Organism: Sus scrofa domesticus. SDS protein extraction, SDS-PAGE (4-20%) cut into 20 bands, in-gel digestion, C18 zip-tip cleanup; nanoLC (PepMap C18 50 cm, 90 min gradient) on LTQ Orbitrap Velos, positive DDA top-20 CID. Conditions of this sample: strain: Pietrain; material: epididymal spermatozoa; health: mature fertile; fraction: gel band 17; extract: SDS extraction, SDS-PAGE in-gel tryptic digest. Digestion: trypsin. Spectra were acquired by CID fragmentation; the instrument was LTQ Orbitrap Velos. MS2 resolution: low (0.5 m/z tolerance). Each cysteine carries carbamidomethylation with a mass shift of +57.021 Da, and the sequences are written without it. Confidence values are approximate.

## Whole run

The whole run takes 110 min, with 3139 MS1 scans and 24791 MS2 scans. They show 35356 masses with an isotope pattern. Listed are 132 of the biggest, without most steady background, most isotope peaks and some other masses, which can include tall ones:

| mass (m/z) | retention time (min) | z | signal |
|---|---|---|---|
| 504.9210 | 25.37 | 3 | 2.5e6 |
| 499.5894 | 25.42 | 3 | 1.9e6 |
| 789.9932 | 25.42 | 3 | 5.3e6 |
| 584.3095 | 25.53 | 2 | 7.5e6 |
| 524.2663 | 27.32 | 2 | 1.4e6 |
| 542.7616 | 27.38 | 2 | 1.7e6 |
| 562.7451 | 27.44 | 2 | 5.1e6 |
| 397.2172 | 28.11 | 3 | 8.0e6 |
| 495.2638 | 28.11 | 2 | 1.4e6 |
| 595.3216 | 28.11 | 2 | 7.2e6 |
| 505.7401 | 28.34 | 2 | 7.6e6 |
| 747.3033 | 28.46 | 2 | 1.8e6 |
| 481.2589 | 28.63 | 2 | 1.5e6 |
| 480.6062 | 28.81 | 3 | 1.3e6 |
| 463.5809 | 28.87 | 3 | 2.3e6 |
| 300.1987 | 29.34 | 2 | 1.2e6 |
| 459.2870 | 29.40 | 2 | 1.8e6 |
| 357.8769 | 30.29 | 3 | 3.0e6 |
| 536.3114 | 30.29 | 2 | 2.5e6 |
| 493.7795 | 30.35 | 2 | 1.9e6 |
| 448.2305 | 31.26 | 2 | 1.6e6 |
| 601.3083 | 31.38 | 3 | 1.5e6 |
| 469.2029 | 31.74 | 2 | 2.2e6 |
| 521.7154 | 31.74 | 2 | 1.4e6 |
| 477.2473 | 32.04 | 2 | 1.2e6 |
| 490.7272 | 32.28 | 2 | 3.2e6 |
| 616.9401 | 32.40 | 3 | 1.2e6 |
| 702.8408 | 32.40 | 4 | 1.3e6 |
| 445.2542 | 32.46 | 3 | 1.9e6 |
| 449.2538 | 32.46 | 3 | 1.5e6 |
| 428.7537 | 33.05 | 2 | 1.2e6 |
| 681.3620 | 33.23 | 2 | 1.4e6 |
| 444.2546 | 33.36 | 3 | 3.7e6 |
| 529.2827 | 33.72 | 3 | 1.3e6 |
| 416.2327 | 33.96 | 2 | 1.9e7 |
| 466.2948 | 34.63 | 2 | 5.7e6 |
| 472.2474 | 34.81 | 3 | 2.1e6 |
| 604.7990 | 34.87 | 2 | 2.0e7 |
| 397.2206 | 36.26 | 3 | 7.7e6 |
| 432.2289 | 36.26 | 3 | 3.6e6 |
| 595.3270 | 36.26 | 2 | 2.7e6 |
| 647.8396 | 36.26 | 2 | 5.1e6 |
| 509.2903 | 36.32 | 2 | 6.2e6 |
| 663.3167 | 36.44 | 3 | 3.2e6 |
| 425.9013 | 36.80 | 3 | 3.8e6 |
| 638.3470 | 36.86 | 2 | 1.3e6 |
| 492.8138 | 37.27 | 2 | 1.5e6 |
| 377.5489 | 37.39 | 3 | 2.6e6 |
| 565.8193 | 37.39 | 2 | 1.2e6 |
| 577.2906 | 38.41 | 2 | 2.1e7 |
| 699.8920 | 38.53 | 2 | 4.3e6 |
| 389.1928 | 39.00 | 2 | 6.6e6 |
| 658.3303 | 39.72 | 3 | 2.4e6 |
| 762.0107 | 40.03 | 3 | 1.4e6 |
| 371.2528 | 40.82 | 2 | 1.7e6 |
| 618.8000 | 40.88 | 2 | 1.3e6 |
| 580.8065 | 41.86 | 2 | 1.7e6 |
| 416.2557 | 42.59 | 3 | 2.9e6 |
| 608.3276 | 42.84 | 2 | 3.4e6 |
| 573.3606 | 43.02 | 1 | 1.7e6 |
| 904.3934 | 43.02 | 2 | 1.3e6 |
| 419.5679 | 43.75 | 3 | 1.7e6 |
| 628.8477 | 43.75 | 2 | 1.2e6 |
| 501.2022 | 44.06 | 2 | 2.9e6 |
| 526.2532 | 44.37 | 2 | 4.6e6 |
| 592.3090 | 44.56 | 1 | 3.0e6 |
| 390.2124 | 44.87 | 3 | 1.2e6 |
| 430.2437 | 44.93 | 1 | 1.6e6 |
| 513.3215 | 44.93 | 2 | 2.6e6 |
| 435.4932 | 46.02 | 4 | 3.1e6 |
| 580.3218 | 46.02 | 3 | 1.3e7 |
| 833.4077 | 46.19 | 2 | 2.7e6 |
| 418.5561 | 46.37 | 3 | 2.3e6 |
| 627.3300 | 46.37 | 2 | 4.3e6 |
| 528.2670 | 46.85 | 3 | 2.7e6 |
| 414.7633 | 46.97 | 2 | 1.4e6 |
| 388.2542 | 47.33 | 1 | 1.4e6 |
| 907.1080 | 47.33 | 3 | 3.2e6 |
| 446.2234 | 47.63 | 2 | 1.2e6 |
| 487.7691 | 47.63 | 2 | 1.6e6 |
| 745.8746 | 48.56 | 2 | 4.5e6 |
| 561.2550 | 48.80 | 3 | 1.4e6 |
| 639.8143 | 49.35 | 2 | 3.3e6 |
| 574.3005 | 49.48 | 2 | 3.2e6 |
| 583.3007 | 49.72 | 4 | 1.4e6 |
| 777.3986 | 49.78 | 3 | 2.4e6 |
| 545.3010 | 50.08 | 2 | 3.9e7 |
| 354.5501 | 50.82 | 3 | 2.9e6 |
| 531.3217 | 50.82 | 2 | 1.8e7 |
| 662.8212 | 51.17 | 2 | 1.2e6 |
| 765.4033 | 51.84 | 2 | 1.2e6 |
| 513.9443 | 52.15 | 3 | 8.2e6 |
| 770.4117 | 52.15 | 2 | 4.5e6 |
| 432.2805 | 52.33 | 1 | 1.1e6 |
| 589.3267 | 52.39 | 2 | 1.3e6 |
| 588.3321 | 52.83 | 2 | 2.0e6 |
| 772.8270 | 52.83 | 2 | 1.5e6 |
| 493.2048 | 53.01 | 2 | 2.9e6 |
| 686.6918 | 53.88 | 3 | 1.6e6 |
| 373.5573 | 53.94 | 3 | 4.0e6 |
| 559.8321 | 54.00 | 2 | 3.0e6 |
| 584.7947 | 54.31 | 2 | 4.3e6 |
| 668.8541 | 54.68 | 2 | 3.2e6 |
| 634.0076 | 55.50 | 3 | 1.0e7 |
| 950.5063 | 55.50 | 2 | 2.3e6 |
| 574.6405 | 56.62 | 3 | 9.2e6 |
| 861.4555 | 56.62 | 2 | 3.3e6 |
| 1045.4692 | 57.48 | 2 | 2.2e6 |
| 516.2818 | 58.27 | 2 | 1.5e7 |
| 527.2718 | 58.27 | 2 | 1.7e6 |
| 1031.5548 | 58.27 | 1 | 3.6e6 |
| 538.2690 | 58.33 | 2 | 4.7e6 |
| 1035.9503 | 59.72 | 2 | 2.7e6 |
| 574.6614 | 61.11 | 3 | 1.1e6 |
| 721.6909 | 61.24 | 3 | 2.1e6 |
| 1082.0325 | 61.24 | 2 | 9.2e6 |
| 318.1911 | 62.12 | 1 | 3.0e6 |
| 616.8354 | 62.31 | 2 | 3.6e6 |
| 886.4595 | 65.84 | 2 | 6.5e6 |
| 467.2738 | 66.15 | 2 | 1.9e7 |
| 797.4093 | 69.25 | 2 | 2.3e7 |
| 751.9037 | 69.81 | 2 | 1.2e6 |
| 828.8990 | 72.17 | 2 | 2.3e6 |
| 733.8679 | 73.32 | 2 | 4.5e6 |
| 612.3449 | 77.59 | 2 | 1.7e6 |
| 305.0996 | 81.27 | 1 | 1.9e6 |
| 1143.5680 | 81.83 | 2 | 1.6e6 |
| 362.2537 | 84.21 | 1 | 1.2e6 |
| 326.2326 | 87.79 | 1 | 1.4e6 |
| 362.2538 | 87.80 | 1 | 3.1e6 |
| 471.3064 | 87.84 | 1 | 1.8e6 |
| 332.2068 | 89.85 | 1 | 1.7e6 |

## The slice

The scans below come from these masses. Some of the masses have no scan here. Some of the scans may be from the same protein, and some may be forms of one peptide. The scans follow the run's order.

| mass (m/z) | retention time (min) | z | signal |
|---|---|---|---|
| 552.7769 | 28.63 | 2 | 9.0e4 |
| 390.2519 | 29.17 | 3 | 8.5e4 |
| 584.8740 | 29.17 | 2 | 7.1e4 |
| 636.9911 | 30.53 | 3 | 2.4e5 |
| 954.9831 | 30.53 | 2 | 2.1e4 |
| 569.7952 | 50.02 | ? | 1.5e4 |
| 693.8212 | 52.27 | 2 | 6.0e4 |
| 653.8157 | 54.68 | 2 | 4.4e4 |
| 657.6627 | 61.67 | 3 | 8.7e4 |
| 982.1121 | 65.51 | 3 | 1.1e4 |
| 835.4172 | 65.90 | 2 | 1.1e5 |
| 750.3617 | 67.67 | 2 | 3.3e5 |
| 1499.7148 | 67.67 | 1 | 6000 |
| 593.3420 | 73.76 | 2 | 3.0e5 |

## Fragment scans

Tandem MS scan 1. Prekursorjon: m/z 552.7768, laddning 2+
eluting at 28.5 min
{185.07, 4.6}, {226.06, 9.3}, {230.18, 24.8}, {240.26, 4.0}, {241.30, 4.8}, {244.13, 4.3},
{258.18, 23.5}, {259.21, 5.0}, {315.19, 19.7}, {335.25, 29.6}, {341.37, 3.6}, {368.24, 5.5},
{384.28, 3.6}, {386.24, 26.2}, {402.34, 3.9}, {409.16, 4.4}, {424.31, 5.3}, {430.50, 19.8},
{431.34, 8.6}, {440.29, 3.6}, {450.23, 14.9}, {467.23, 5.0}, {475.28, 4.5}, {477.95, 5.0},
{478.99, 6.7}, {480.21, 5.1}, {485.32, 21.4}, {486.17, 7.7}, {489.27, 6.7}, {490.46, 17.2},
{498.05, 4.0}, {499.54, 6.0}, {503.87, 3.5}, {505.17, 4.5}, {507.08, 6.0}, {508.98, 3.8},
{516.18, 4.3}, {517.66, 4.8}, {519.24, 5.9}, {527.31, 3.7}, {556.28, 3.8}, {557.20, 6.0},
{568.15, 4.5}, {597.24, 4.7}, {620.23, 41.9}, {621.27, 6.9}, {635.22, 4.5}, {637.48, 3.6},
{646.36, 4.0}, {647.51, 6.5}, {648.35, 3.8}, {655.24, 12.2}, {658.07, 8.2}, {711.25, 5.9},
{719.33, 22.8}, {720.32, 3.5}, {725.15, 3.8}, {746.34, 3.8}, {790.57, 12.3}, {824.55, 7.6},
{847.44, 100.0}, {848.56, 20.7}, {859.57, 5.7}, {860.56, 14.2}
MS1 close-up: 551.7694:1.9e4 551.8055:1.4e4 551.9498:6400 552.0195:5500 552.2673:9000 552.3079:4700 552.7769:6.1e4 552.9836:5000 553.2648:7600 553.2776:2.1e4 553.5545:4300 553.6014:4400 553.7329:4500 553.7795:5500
First choice: GTVGAVAVDCR - 99%
Protein: Isoaspartyl peptidase/L-asparaginase (ASRGL1, A0A4X1VGM4)
Assigned peaks: y2 335.25 | y3 450.23 | y5 620.23 | y6 719.33 | y7 790.57 | y8 847.44 | b3 258.18 | b4 315.19 | b5 386.24 | b6 485.32 | b7 556.28 | b5-H2O 368.24 | b6-H2O 467.23 | b8-H2O 637.48 | a3 230.18 | b6 M+1 486.17 | y5 M+1 621.27 | y6 M+1 720.32 | y8 M+1 848.56

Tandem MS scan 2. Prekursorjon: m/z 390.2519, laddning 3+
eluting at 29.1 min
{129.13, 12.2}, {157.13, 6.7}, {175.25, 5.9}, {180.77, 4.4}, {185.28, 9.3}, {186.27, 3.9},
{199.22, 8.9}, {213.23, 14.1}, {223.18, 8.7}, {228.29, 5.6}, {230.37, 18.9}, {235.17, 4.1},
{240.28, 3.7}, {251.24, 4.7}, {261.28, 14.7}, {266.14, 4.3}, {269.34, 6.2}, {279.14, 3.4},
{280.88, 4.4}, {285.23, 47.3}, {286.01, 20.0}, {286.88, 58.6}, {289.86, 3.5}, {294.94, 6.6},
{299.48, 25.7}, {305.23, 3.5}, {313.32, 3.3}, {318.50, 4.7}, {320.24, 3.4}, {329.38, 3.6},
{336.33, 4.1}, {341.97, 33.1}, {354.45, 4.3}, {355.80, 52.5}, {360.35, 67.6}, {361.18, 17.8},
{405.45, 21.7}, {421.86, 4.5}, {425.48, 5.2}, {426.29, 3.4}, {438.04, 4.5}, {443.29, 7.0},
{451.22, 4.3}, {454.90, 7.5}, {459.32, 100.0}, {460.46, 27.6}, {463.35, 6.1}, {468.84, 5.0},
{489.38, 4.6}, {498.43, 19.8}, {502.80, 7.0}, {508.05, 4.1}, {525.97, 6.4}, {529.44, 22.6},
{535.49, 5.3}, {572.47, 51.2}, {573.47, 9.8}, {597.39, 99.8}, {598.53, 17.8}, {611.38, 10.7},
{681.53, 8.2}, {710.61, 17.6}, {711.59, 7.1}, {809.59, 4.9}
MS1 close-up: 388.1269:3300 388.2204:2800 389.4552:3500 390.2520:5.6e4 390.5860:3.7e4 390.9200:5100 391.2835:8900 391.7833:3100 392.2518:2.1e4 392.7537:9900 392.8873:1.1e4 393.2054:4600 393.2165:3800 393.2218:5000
First choice: VKGVGGVIVVNK - 99%
Protein: Isoaspartyl peptidase/L-asparaginase (ASRGL1, A0A4X1VGM4)
Assigned peaks: y2 261.28 | y3 360.35 | y4 459.32 | y4++ 230.37 | y5 572.47 | y5++ 286.88 | y6++ 336.33 | y11++ 535.49 | b2 228.29 | b3 285.23 | b6 498.43 | b7 597.39 | b7++ 299.48 | b8 710.61 | b8++ 355.80 | b9 809.59 | b9++ 405.45 | b10++ 454.90 | y1-H2O 129.13 | y3 M+1 361.18 | y4 M+1 460.46 | y5 M+1 573.47 | b7 M+1 598.53

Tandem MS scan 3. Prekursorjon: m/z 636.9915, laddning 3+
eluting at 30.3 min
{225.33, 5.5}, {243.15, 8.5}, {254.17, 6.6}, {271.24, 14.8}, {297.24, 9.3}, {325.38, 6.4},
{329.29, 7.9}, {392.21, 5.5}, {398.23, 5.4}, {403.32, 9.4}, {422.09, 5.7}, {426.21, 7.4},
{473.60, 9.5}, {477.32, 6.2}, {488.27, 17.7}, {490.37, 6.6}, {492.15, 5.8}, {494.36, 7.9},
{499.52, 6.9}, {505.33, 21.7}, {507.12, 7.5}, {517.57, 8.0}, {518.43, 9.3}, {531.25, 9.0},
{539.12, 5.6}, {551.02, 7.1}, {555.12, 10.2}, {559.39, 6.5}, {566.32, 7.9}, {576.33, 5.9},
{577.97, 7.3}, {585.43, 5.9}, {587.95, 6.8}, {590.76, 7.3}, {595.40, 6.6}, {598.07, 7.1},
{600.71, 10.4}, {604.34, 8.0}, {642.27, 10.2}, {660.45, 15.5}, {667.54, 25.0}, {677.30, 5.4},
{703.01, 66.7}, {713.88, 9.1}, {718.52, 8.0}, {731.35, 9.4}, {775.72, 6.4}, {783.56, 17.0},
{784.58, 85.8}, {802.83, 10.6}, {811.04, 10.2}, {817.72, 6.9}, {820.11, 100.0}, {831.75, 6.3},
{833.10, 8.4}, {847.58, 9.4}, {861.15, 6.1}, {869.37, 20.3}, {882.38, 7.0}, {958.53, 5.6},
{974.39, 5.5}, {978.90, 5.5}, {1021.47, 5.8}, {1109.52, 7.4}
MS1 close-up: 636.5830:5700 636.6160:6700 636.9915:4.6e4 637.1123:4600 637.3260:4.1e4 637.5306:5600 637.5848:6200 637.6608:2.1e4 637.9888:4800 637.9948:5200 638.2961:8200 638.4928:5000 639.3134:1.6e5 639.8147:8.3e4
First choice: GNVAYATSTGGIVNKM[+15.9949]PGR - 98%
Protein: Isoaspartyl peptidase/L-asparaginase (ASRGL1, A0A4X1VGM4)
Assigned peaks: y3 329.29 | y5 604.34 | y6 718.52 | y9++ 494.36 | y13++ 667.54 | y14++ 703.01 | y15++ 784.58 | y16++ 820.11 | y17++ 869.37 | b3 271.24 | b5 505.33 | b6 576.33 | b7 677.30 | b11++ 490.37 | y16-H2O++ 811.04 | b3-NH3 254.17 | b5-NH3 488.27 | a3 243.15

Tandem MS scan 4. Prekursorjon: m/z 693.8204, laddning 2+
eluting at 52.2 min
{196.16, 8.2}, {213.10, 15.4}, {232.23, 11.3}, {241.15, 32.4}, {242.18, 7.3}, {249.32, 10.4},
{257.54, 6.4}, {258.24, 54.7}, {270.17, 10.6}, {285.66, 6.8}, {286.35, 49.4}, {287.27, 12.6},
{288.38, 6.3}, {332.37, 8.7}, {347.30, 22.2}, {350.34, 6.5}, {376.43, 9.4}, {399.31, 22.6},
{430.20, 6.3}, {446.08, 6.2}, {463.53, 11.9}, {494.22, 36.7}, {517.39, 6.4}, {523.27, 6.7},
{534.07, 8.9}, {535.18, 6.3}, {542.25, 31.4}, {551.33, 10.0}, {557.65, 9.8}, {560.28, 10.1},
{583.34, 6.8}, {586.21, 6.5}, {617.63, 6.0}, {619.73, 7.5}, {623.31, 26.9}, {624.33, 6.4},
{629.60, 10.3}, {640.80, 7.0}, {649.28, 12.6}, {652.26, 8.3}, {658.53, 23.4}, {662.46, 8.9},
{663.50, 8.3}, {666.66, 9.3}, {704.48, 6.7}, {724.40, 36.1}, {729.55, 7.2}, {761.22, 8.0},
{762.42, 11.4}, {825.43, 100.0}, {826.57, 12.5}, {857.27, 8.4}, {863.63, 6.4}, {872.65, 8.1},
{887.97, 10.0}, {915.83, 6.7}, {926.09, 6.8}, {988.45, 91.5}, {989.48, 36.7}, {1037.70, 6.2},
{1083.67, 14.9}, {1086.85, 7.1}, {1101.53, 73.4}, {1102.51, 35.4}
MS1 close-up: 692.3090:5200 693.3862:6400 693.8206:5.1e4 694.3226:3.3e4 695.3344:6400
First choice: WVIYTTEM[+15.9949]N[+0.9840]GR - 98%
Protein: NADH dehydrogenase [ubiquinone] 1 alpha subcomplex subunit 12 (NDUFA12, A0A4X1SJF2)
Assigned peaks: y2 232.23 | y3 347.30 | y4 494.22 | y5 623.31 | y6 724.40 | y7 825.43 | y8 988.45 | y9 1101.53 | y9++ 551.33 | b2 286.35 | b3 399.31 | a2 258.24 | y5 M+1 624.33 | y7 M+1 826.57 | y8 M+1 989.48 | y9 M+1 1102.51

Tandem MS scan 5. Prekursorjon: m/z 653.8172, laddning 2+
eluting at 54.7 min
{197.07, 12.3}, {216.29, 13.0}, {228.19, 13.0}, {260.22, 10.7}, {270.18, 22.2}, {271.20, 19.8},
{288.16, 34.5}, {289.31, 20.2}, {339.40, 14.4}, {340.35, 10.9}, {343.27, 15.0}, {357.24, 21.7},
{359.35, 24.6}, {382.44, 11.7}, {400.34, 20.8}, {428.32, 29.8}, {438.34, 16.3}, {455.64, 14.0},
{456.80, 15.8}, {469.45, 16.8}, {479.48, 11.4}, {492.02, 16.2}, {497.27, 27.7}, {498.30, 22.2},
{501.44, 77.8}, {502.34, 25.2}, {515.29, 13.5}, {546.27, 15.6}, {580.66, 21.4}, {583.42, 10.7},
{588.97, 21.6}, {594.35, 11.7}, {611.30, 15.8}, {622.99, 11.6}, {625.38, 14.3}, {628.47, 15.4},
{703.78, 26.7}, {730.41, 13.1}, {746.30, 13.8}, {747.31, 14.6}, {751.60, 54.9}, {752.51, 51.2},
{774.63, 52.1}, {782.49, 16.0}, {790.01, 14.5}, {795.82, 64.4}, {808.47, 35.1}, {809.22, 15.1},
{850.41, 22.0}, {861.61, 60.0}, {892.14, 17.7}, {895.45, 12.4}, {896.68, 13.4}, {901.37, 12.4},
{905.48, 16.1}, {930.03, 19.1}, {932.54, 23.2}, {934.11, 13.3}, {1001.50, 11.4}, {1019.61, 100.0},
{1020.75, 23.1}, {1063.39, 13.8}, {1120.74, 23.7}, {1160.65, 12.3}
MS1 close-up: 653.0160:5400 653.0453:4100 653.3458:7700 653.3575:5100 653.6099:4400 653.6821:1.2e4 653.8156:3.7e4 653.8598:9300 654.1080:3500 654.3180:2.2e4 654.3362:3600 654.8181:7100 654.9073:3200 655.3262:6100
First choice: WTSASMPWAAAK - 99%
Protein: Isoaspartyl peptidase/L-asparaginase (ASRGL1, A0A4X1VGM4)
Assigned peaks: y5 546.27 | y7 774.63 | y8 861.61 | y9 932.54 | y10 1019.61 | y11 1120.74 | b2 288.16 | b11 1160.65 | y4-NH3 343.27 | y10-H2O++ 501.44 | b2-H2O 270.18 | b3-H2O 357.24 | b4-H2O 428.32 | b5-H2O 515.29 | a2 260.22 | y10 M+1 1020.75

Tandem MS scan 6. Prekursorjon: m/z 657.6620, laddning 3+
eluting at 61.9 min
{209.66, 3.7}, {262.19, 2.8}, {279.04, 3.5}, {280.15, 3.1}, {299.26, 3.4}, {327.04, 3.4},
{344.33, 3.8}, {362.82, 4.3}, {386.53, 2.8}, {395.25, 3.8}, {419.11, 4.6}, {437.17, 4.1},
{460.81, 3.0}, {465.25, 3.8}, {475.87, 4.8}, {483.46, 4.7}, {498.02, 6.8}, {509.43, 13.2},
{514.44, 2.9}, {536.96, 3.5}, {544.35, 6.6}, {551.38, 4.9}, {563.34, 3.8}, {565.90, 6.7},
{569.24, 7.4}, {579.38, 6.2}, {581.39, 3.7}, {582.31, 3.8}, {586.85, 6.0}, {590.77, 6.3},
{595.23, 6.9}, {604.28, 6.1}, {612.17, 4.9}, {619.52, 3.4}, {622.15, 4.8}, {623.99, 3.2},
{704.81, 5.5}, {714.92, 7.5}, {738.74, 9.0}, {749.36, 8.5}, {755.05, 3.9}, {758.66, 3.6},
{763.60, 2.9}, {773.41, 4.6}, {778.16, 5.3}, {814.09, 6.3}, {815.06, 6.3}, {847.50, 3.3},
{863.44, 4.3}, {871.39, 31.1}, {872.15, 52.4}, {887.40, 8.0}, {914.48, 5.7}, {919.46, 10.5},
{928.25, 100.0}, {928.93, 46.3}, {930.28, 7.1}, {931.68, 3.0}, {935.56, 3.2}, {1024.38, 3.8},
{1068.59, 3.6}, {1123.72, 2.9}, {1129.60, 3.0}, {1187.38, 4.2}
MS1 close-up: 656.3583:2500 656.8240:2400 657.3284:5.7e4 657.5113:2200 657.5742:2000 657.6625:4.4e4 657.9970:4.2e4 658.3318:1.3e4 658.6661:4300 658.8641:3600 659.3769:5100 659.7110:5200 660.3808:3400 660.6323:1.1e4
First choice: DGKLHSGIDLSDTSVTDLP via the M+1 peak - 65%
Protein: Isoaspartyl peptidase/L-asparaginase (ASRGL1, A0A4X1VGM4), if the peptide is right
Assigned peaks: y3 344.33 | y5 544.35 | y8 847.50 | b5 551.38 | b11 1123.72 | b15++ 763.60 | b15+++ 509.43 | b16++ 814.09 | b17++ 871.39 | y18++ or b18++ 928.25

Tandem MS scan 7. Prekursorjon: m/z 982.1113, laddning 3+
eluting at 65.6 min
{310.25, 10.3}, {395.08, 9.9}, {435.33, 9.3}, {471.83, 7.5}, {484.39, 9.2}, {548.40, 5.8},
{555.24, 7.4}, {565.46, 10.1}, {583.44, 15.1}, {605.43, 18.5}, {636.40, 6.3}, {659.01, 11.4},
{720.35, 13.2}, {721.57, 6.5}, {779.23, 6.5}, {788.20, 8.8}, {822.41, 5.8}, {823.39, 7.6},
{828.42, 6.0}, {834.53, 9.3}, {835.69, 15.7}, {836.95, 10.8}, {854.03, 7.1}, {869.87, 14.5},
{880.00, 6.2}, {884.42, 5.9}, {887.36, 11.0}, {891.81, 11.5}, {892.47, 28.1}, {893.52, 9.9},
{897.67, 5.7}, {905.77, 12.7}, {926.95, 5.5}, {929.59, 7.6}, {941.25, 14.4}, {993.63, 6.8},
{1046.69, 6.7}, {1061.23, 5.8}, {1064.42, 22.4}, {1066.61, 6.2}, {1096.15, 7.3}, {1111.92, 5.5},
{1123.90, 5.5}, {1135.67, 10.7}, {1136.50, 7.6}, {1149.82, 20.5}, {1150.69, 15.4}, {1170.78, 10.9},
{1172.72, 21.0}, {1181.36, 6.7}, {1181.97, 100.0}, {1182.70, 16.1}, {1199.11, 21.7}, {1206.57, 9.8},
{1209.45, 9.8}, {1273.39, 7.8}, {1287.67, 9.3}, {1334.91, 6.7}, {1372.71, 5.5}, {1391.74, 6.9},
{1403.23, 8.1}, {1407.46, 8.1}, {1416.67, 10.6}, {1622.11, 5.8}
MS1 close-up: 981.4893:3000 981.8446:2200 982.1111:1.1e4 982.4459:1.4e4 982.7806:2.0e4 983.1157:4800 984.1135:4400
First choice: IGDSPIPGSGAYADDTAGAAAATGDGDILM[+15.9949]R plus a sodium ion in place of a proton (+21.982 Da), site not determined - 40%
Protein: N(4)-(Beta-N-acetylglucosaminyl)-L-asparaginase (A0A8D0JBE0), if the peptide is right
Assigned peaks: y3 435.33 | y4 548.40 | y6 720.35 | y7 835.69 | y8 892.47 | y9 993.63 | y10 1064.42 | y11 1135.67 | y12 1206.57 | y14 1334.91 | y18++ 880.00 | y22++ 1061.23 | y25++ 1181.97 | b6 583.44 | b18++ 834.53 | b19++ 869.87 | b20++ 905.77 | b21++ 941.25 | b27++ 1199.11 | y25-H2O++ 1172.72 | b6-H2O 565.46 | y8 M+1 893.52 | y11 M+1 1136.50

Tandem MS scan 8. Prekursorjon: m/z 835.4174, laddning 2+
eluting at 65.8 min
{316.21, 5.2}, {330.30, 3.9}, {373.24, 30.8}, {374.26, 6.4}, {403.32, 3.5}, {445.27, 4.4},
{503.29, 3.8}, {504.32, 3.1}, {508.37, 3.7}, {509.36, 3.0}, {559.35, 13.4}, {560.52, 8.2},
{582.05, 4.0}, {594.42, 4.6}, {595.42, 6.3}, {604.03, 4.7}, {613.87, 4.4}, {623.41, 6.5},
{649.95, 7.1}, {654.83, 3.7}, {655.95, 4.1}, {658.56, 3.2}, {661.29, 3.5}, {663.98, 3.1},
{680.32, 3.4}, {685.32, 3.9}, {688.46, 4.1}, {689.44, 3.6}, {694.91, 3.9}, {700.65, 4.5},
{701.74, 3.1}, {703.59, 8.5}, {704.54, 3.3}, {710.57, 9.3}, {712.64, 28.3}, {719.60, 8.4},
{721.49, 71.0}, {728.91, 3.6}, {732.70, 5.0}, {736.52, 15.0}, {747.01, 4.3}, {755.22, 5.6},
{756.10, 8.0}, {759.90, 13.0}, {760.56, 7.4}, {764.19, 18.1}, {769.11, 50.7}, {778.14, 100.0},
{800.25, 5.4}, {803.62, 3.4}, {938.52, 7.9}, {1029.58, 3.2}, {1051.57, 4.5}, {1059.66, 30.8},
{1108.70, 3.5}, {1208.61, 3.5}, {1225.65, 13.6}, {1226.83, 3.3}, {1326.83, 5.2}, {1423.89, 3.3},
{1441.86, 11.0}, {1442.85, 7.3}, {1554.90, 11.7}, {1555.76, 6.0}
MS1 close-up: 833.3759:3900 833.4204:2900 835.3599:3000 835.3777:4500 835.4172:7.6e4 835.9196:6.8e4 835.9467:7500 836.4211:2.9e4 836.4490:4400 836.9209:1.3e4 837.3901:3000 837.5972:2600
First choice: LHSGIDLSDTSVTDLP - 99%
Protein: Isoaspartyl peptidase/L-asparaginase (ASRGL1, A0A4X1VGM4)
Assigned peaks: y4 445.27 | b5 508.37 | b6 623.41 | b7 736.52 | b9 938.52 | b12 1225.65 | b13 1326.83 | b14 1441.86 | b14++ 721.49 | b15 1554.90 | b15++ 778.14 | y10-H2O 1029.58 | b11-H2O 1108.70 | b14-H2O 1423.89 | b14-H2O++ 712.64 | b15-H2O++ 769.11 | a6 595.42 | b12 M+1 1226.83 | b14 M+1 1442.85 | b15 M+1 1555.76

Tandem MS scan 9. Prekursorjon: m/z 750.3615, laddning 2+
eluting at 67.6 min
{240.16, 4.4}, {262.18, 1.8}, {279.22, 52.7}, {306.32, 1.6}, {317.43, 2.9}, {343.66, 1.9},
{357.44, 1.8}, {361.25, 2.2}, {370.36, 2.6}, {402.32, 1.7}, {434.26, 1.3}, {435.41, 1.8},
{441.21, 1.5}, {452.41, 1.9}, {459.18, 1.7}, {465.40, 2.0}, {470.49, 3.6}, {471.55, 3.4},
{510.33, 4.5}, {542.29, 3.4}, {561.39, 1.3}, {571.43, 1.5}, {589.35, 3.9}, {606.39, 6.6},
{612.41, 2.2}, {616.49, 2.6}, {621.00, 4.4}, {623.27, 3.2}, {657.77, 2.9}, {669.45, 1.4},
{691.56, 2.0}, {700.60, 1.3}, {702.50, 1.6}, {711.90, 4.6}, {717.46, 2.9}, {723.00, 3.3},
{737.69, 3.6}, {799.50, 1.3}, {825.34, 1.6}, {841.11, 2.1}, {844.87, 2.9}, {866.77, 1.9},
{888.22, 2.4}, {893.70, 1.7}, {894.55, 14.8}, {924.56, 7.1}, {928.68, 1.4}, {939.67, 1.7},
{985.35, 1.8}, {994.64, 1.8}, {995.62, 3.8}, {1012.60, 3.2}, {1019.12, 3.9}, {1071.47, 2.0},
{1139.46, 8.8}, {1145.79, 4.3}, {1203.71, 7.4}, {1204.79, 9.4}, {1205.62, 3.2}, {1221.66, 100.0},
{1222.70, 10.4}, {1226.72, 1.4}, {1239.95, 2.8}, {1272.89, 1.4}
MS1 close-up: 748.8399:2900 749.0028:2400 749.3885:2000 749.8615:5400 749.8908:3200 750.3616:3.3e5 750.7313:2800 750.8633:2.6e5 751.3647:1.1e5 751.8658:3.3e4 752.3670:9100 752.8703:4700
First choice: FNVSGTPQQYVPY - 99%
Protein: NADH dehydrogenase [ubiquinone] 1 alpha subcomplex subunit 12 (NDUFA12, A0A4X1SJF2)
Assigned peaks: y2 279.22 | y5 669.45 | y7 894.55 | y8 995.62 | y10 1139.46 | b3 361.25 | b6 606.39 | b11 1221.66 | b6-NH3 589.35 | b11-H2O 1203.71 | b11-NH3 1204.79 | b11-NH3 M+1 1205.62 | b11 M+1 1222.70

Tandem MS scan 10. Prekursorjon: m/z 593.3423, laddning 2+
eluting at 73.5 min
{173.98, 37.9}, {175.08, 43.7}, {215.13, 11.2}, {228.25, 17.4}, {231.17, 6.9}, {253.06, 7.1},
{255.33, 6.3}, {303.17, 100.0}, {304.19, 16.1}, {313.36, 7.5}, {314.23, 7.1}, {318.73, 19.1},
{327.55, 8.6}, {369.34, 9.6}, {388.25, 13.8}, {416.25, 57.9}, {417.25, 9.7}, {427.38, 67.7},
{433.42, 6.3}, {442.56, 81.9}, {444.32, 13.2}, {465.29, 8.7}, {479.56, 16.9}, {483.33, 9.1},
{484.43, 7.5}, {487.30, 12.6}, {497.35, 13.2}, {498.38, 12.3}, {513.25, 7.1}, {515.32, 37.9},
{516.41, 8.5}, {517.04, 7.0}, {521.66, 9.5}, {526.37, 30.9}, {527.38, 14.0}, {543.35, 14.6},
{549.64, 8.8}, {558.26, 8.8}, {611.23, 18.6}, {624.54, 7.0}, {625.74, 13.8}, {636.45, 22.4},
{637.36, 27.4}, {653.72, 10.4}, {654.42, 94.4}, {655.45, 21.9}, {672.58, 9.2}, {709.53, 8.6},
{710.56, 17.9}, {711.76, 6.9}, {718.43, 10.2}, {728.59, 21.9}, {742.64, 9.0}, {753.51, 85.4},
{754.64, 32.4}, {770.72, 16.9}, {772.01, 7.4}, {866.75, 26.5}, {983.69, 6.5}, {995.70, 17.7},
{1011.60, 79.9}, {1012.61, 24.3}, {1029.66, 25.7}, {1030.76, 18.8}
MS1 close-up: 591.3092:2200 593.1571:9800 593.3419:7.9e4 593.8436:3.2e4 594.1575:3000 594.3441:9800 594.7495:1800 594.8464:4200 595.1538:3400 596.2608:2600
First choice: [+42.0106]-MELVQVLRR - 99%
Protein: NADH dehydrogenase [ubiquinone] 1 alpha subcomplex subunit 12 (NDUFA12, A0A4X1SJF2)
Assigned peaks: y1 175.08 | y3 444.32 | y4 543.35 | y7++ 442.56 | y8 1012.61 | b1 173.98 | b2 303.17 | b3 416.25 | b4 515.32 | b8 1011.60 | y2-H2O 313.36 | y4-NH3 526.37 | y5-NH3 654.42 | y6-NH3 753.51 | a3 388.25 | a4 487.30 | a8 983.69 | b4-H2O or b8-H2O++ 497.35 | b3 M+1 417.25 | b4 M+1 516.41 | y4-NH3 M+1 527.38 | y5-NH3 M+1 655.45 | y6-NH3 M+1 754.64

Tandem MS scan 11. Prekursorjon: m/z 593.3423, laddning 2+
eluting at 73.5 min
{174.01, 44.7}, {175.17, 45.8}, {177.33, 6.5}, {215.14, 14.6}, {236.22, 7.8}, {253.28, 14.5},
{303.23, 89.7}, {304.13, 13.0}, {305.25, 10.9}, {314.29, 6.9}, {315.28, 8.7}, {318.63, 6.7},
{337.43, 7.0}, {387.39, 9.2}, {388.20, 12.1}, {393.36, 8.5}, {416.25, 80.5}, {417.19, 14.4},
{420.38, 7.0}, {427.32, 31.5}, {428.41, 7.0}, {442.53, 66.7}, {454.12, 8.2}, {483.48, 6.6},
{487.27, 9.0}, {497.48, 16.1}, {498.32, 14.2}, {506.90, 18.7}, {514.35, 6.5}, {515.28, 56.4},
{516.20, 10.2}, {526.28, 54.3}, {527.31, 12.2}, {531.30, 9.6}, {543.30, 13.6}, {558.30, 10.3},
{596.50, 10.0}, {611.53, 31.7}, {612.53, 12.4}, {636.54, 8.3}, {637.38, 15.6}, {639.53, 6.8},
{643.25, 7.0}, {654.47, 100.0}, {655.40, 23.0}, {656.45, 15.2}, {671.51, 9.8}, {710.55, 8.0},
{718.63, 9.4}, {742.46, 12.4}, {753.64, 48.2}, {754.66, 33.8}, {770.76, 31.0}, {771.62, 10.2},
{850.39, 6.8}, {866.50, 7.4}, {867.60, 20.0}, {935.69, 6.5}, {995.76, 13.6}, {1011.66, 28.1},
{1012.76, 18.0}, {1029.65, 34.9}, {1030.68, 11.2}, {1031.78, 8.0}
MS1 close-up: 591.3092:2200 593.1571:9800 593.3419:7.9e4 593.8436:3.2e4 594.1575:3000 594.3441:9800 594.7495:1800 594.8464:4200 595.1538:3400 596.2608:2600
The same precursor as scan 10 and at about the same time. Shared peaks include that scan's b1, b2, b3, b4, b8, y1, y4 and y7++.
First choice: [+42.0106]-MELVQVLRR - 99%
Protein: NADH dehydrogenase [ubiquinone] 1 alpha subcomplex subunit 12 (NDUFA12, A0A4X1SJF2)
Assigned peaks: y1 175.17 | y4 543.30 | y5 671.51 | y6 770.76 | y7++ 442.53 | b1 174.01 | b2 303.23 | b3 416.25 | b4 515.28 | b5 643.25 | b6 742.46 | b8 1011.66 | y2-NH3 314.29 | y7-NH3 866.50 | y8-NH3 995.76 | a3 388.20 | b3 M+1 417.19 | b4 M+1 516.20 | y6 M+1 771.62

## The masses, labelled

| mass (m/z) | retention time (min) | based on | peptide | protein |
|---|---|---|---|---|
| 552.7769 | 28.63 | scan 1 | GTVGAVAVDCR | ASRGL1 |
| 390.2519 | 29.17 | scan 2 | VKGVGGVIVVNK | ASRGL1 |
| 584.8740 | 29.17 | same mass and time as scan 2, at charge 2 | VKGVGGVIVVNK | ASRGL1 |
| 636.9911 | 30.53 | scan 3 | GNVAYATSTGGIVNKM[+15.9949]PGR | ASRGL1 |
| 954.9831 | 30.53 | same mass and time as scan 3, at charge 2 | GNVAYATSTGGIVNKM[+15.9949]PGR | ASRGL1 |
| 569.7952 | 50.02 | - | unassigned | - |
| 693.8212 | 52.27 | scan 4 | WVIYTTEM[+15.9949]N[+0.9840]GR | NDUFA12 |
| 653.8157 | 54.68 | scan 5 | WTSASMPWAAAK | ASRGL1 |
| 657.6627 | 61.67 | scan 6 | DGKLHSGIDLSDTSVTDLP via the M+1 peak (uncertain) | ASRGL1, if the peptide is right |
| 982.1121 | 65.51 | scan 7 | IGDSPIPGSGAYADDTAGAAAATGDGDILM[+15.9949]R with a sodium ion in place of a proton (+21.982 Da); the site is not settled (only a guess) | N(4)-(Beta-N-acetylglucosaminyl)-L-asparaginase (A0A8D0JBE0), if the peptide is right |
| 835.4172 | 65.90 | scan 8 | LHSGIDLSDTSVTDLP | ASRGL1 |
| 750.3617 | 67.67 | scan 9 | FNVSGTPQQYVPY | NDUFA12 |
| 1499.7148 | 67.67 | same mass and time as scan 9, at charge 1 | FNVSGTPQQYVPY | NDUFA12 |
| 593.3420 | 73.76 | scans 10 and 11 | [+42.0106]-MELVQVLRR | NDUFA12 |

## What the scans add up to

- Scans 1, 2, 3, 5 and 8: 5 peptides of Isoaspartyl peptidase/L-asparaginase (ASRGL1, A0A4X1VGM4). These scans cover residues 180-209, 272-283, 291-302 and 306-321 of its 321 residues. Scan 6 may belong here too.
- Scans 4, 9, 10 and 11: 3 peptides of NADH dehydrogenase [ubiquinone] 1 alpha subcomplex subunit 12 (NDUFA12, A0A4X1SJF2). These scans cover residues 1-9, 61-71 and 115-127 of its 145 residues.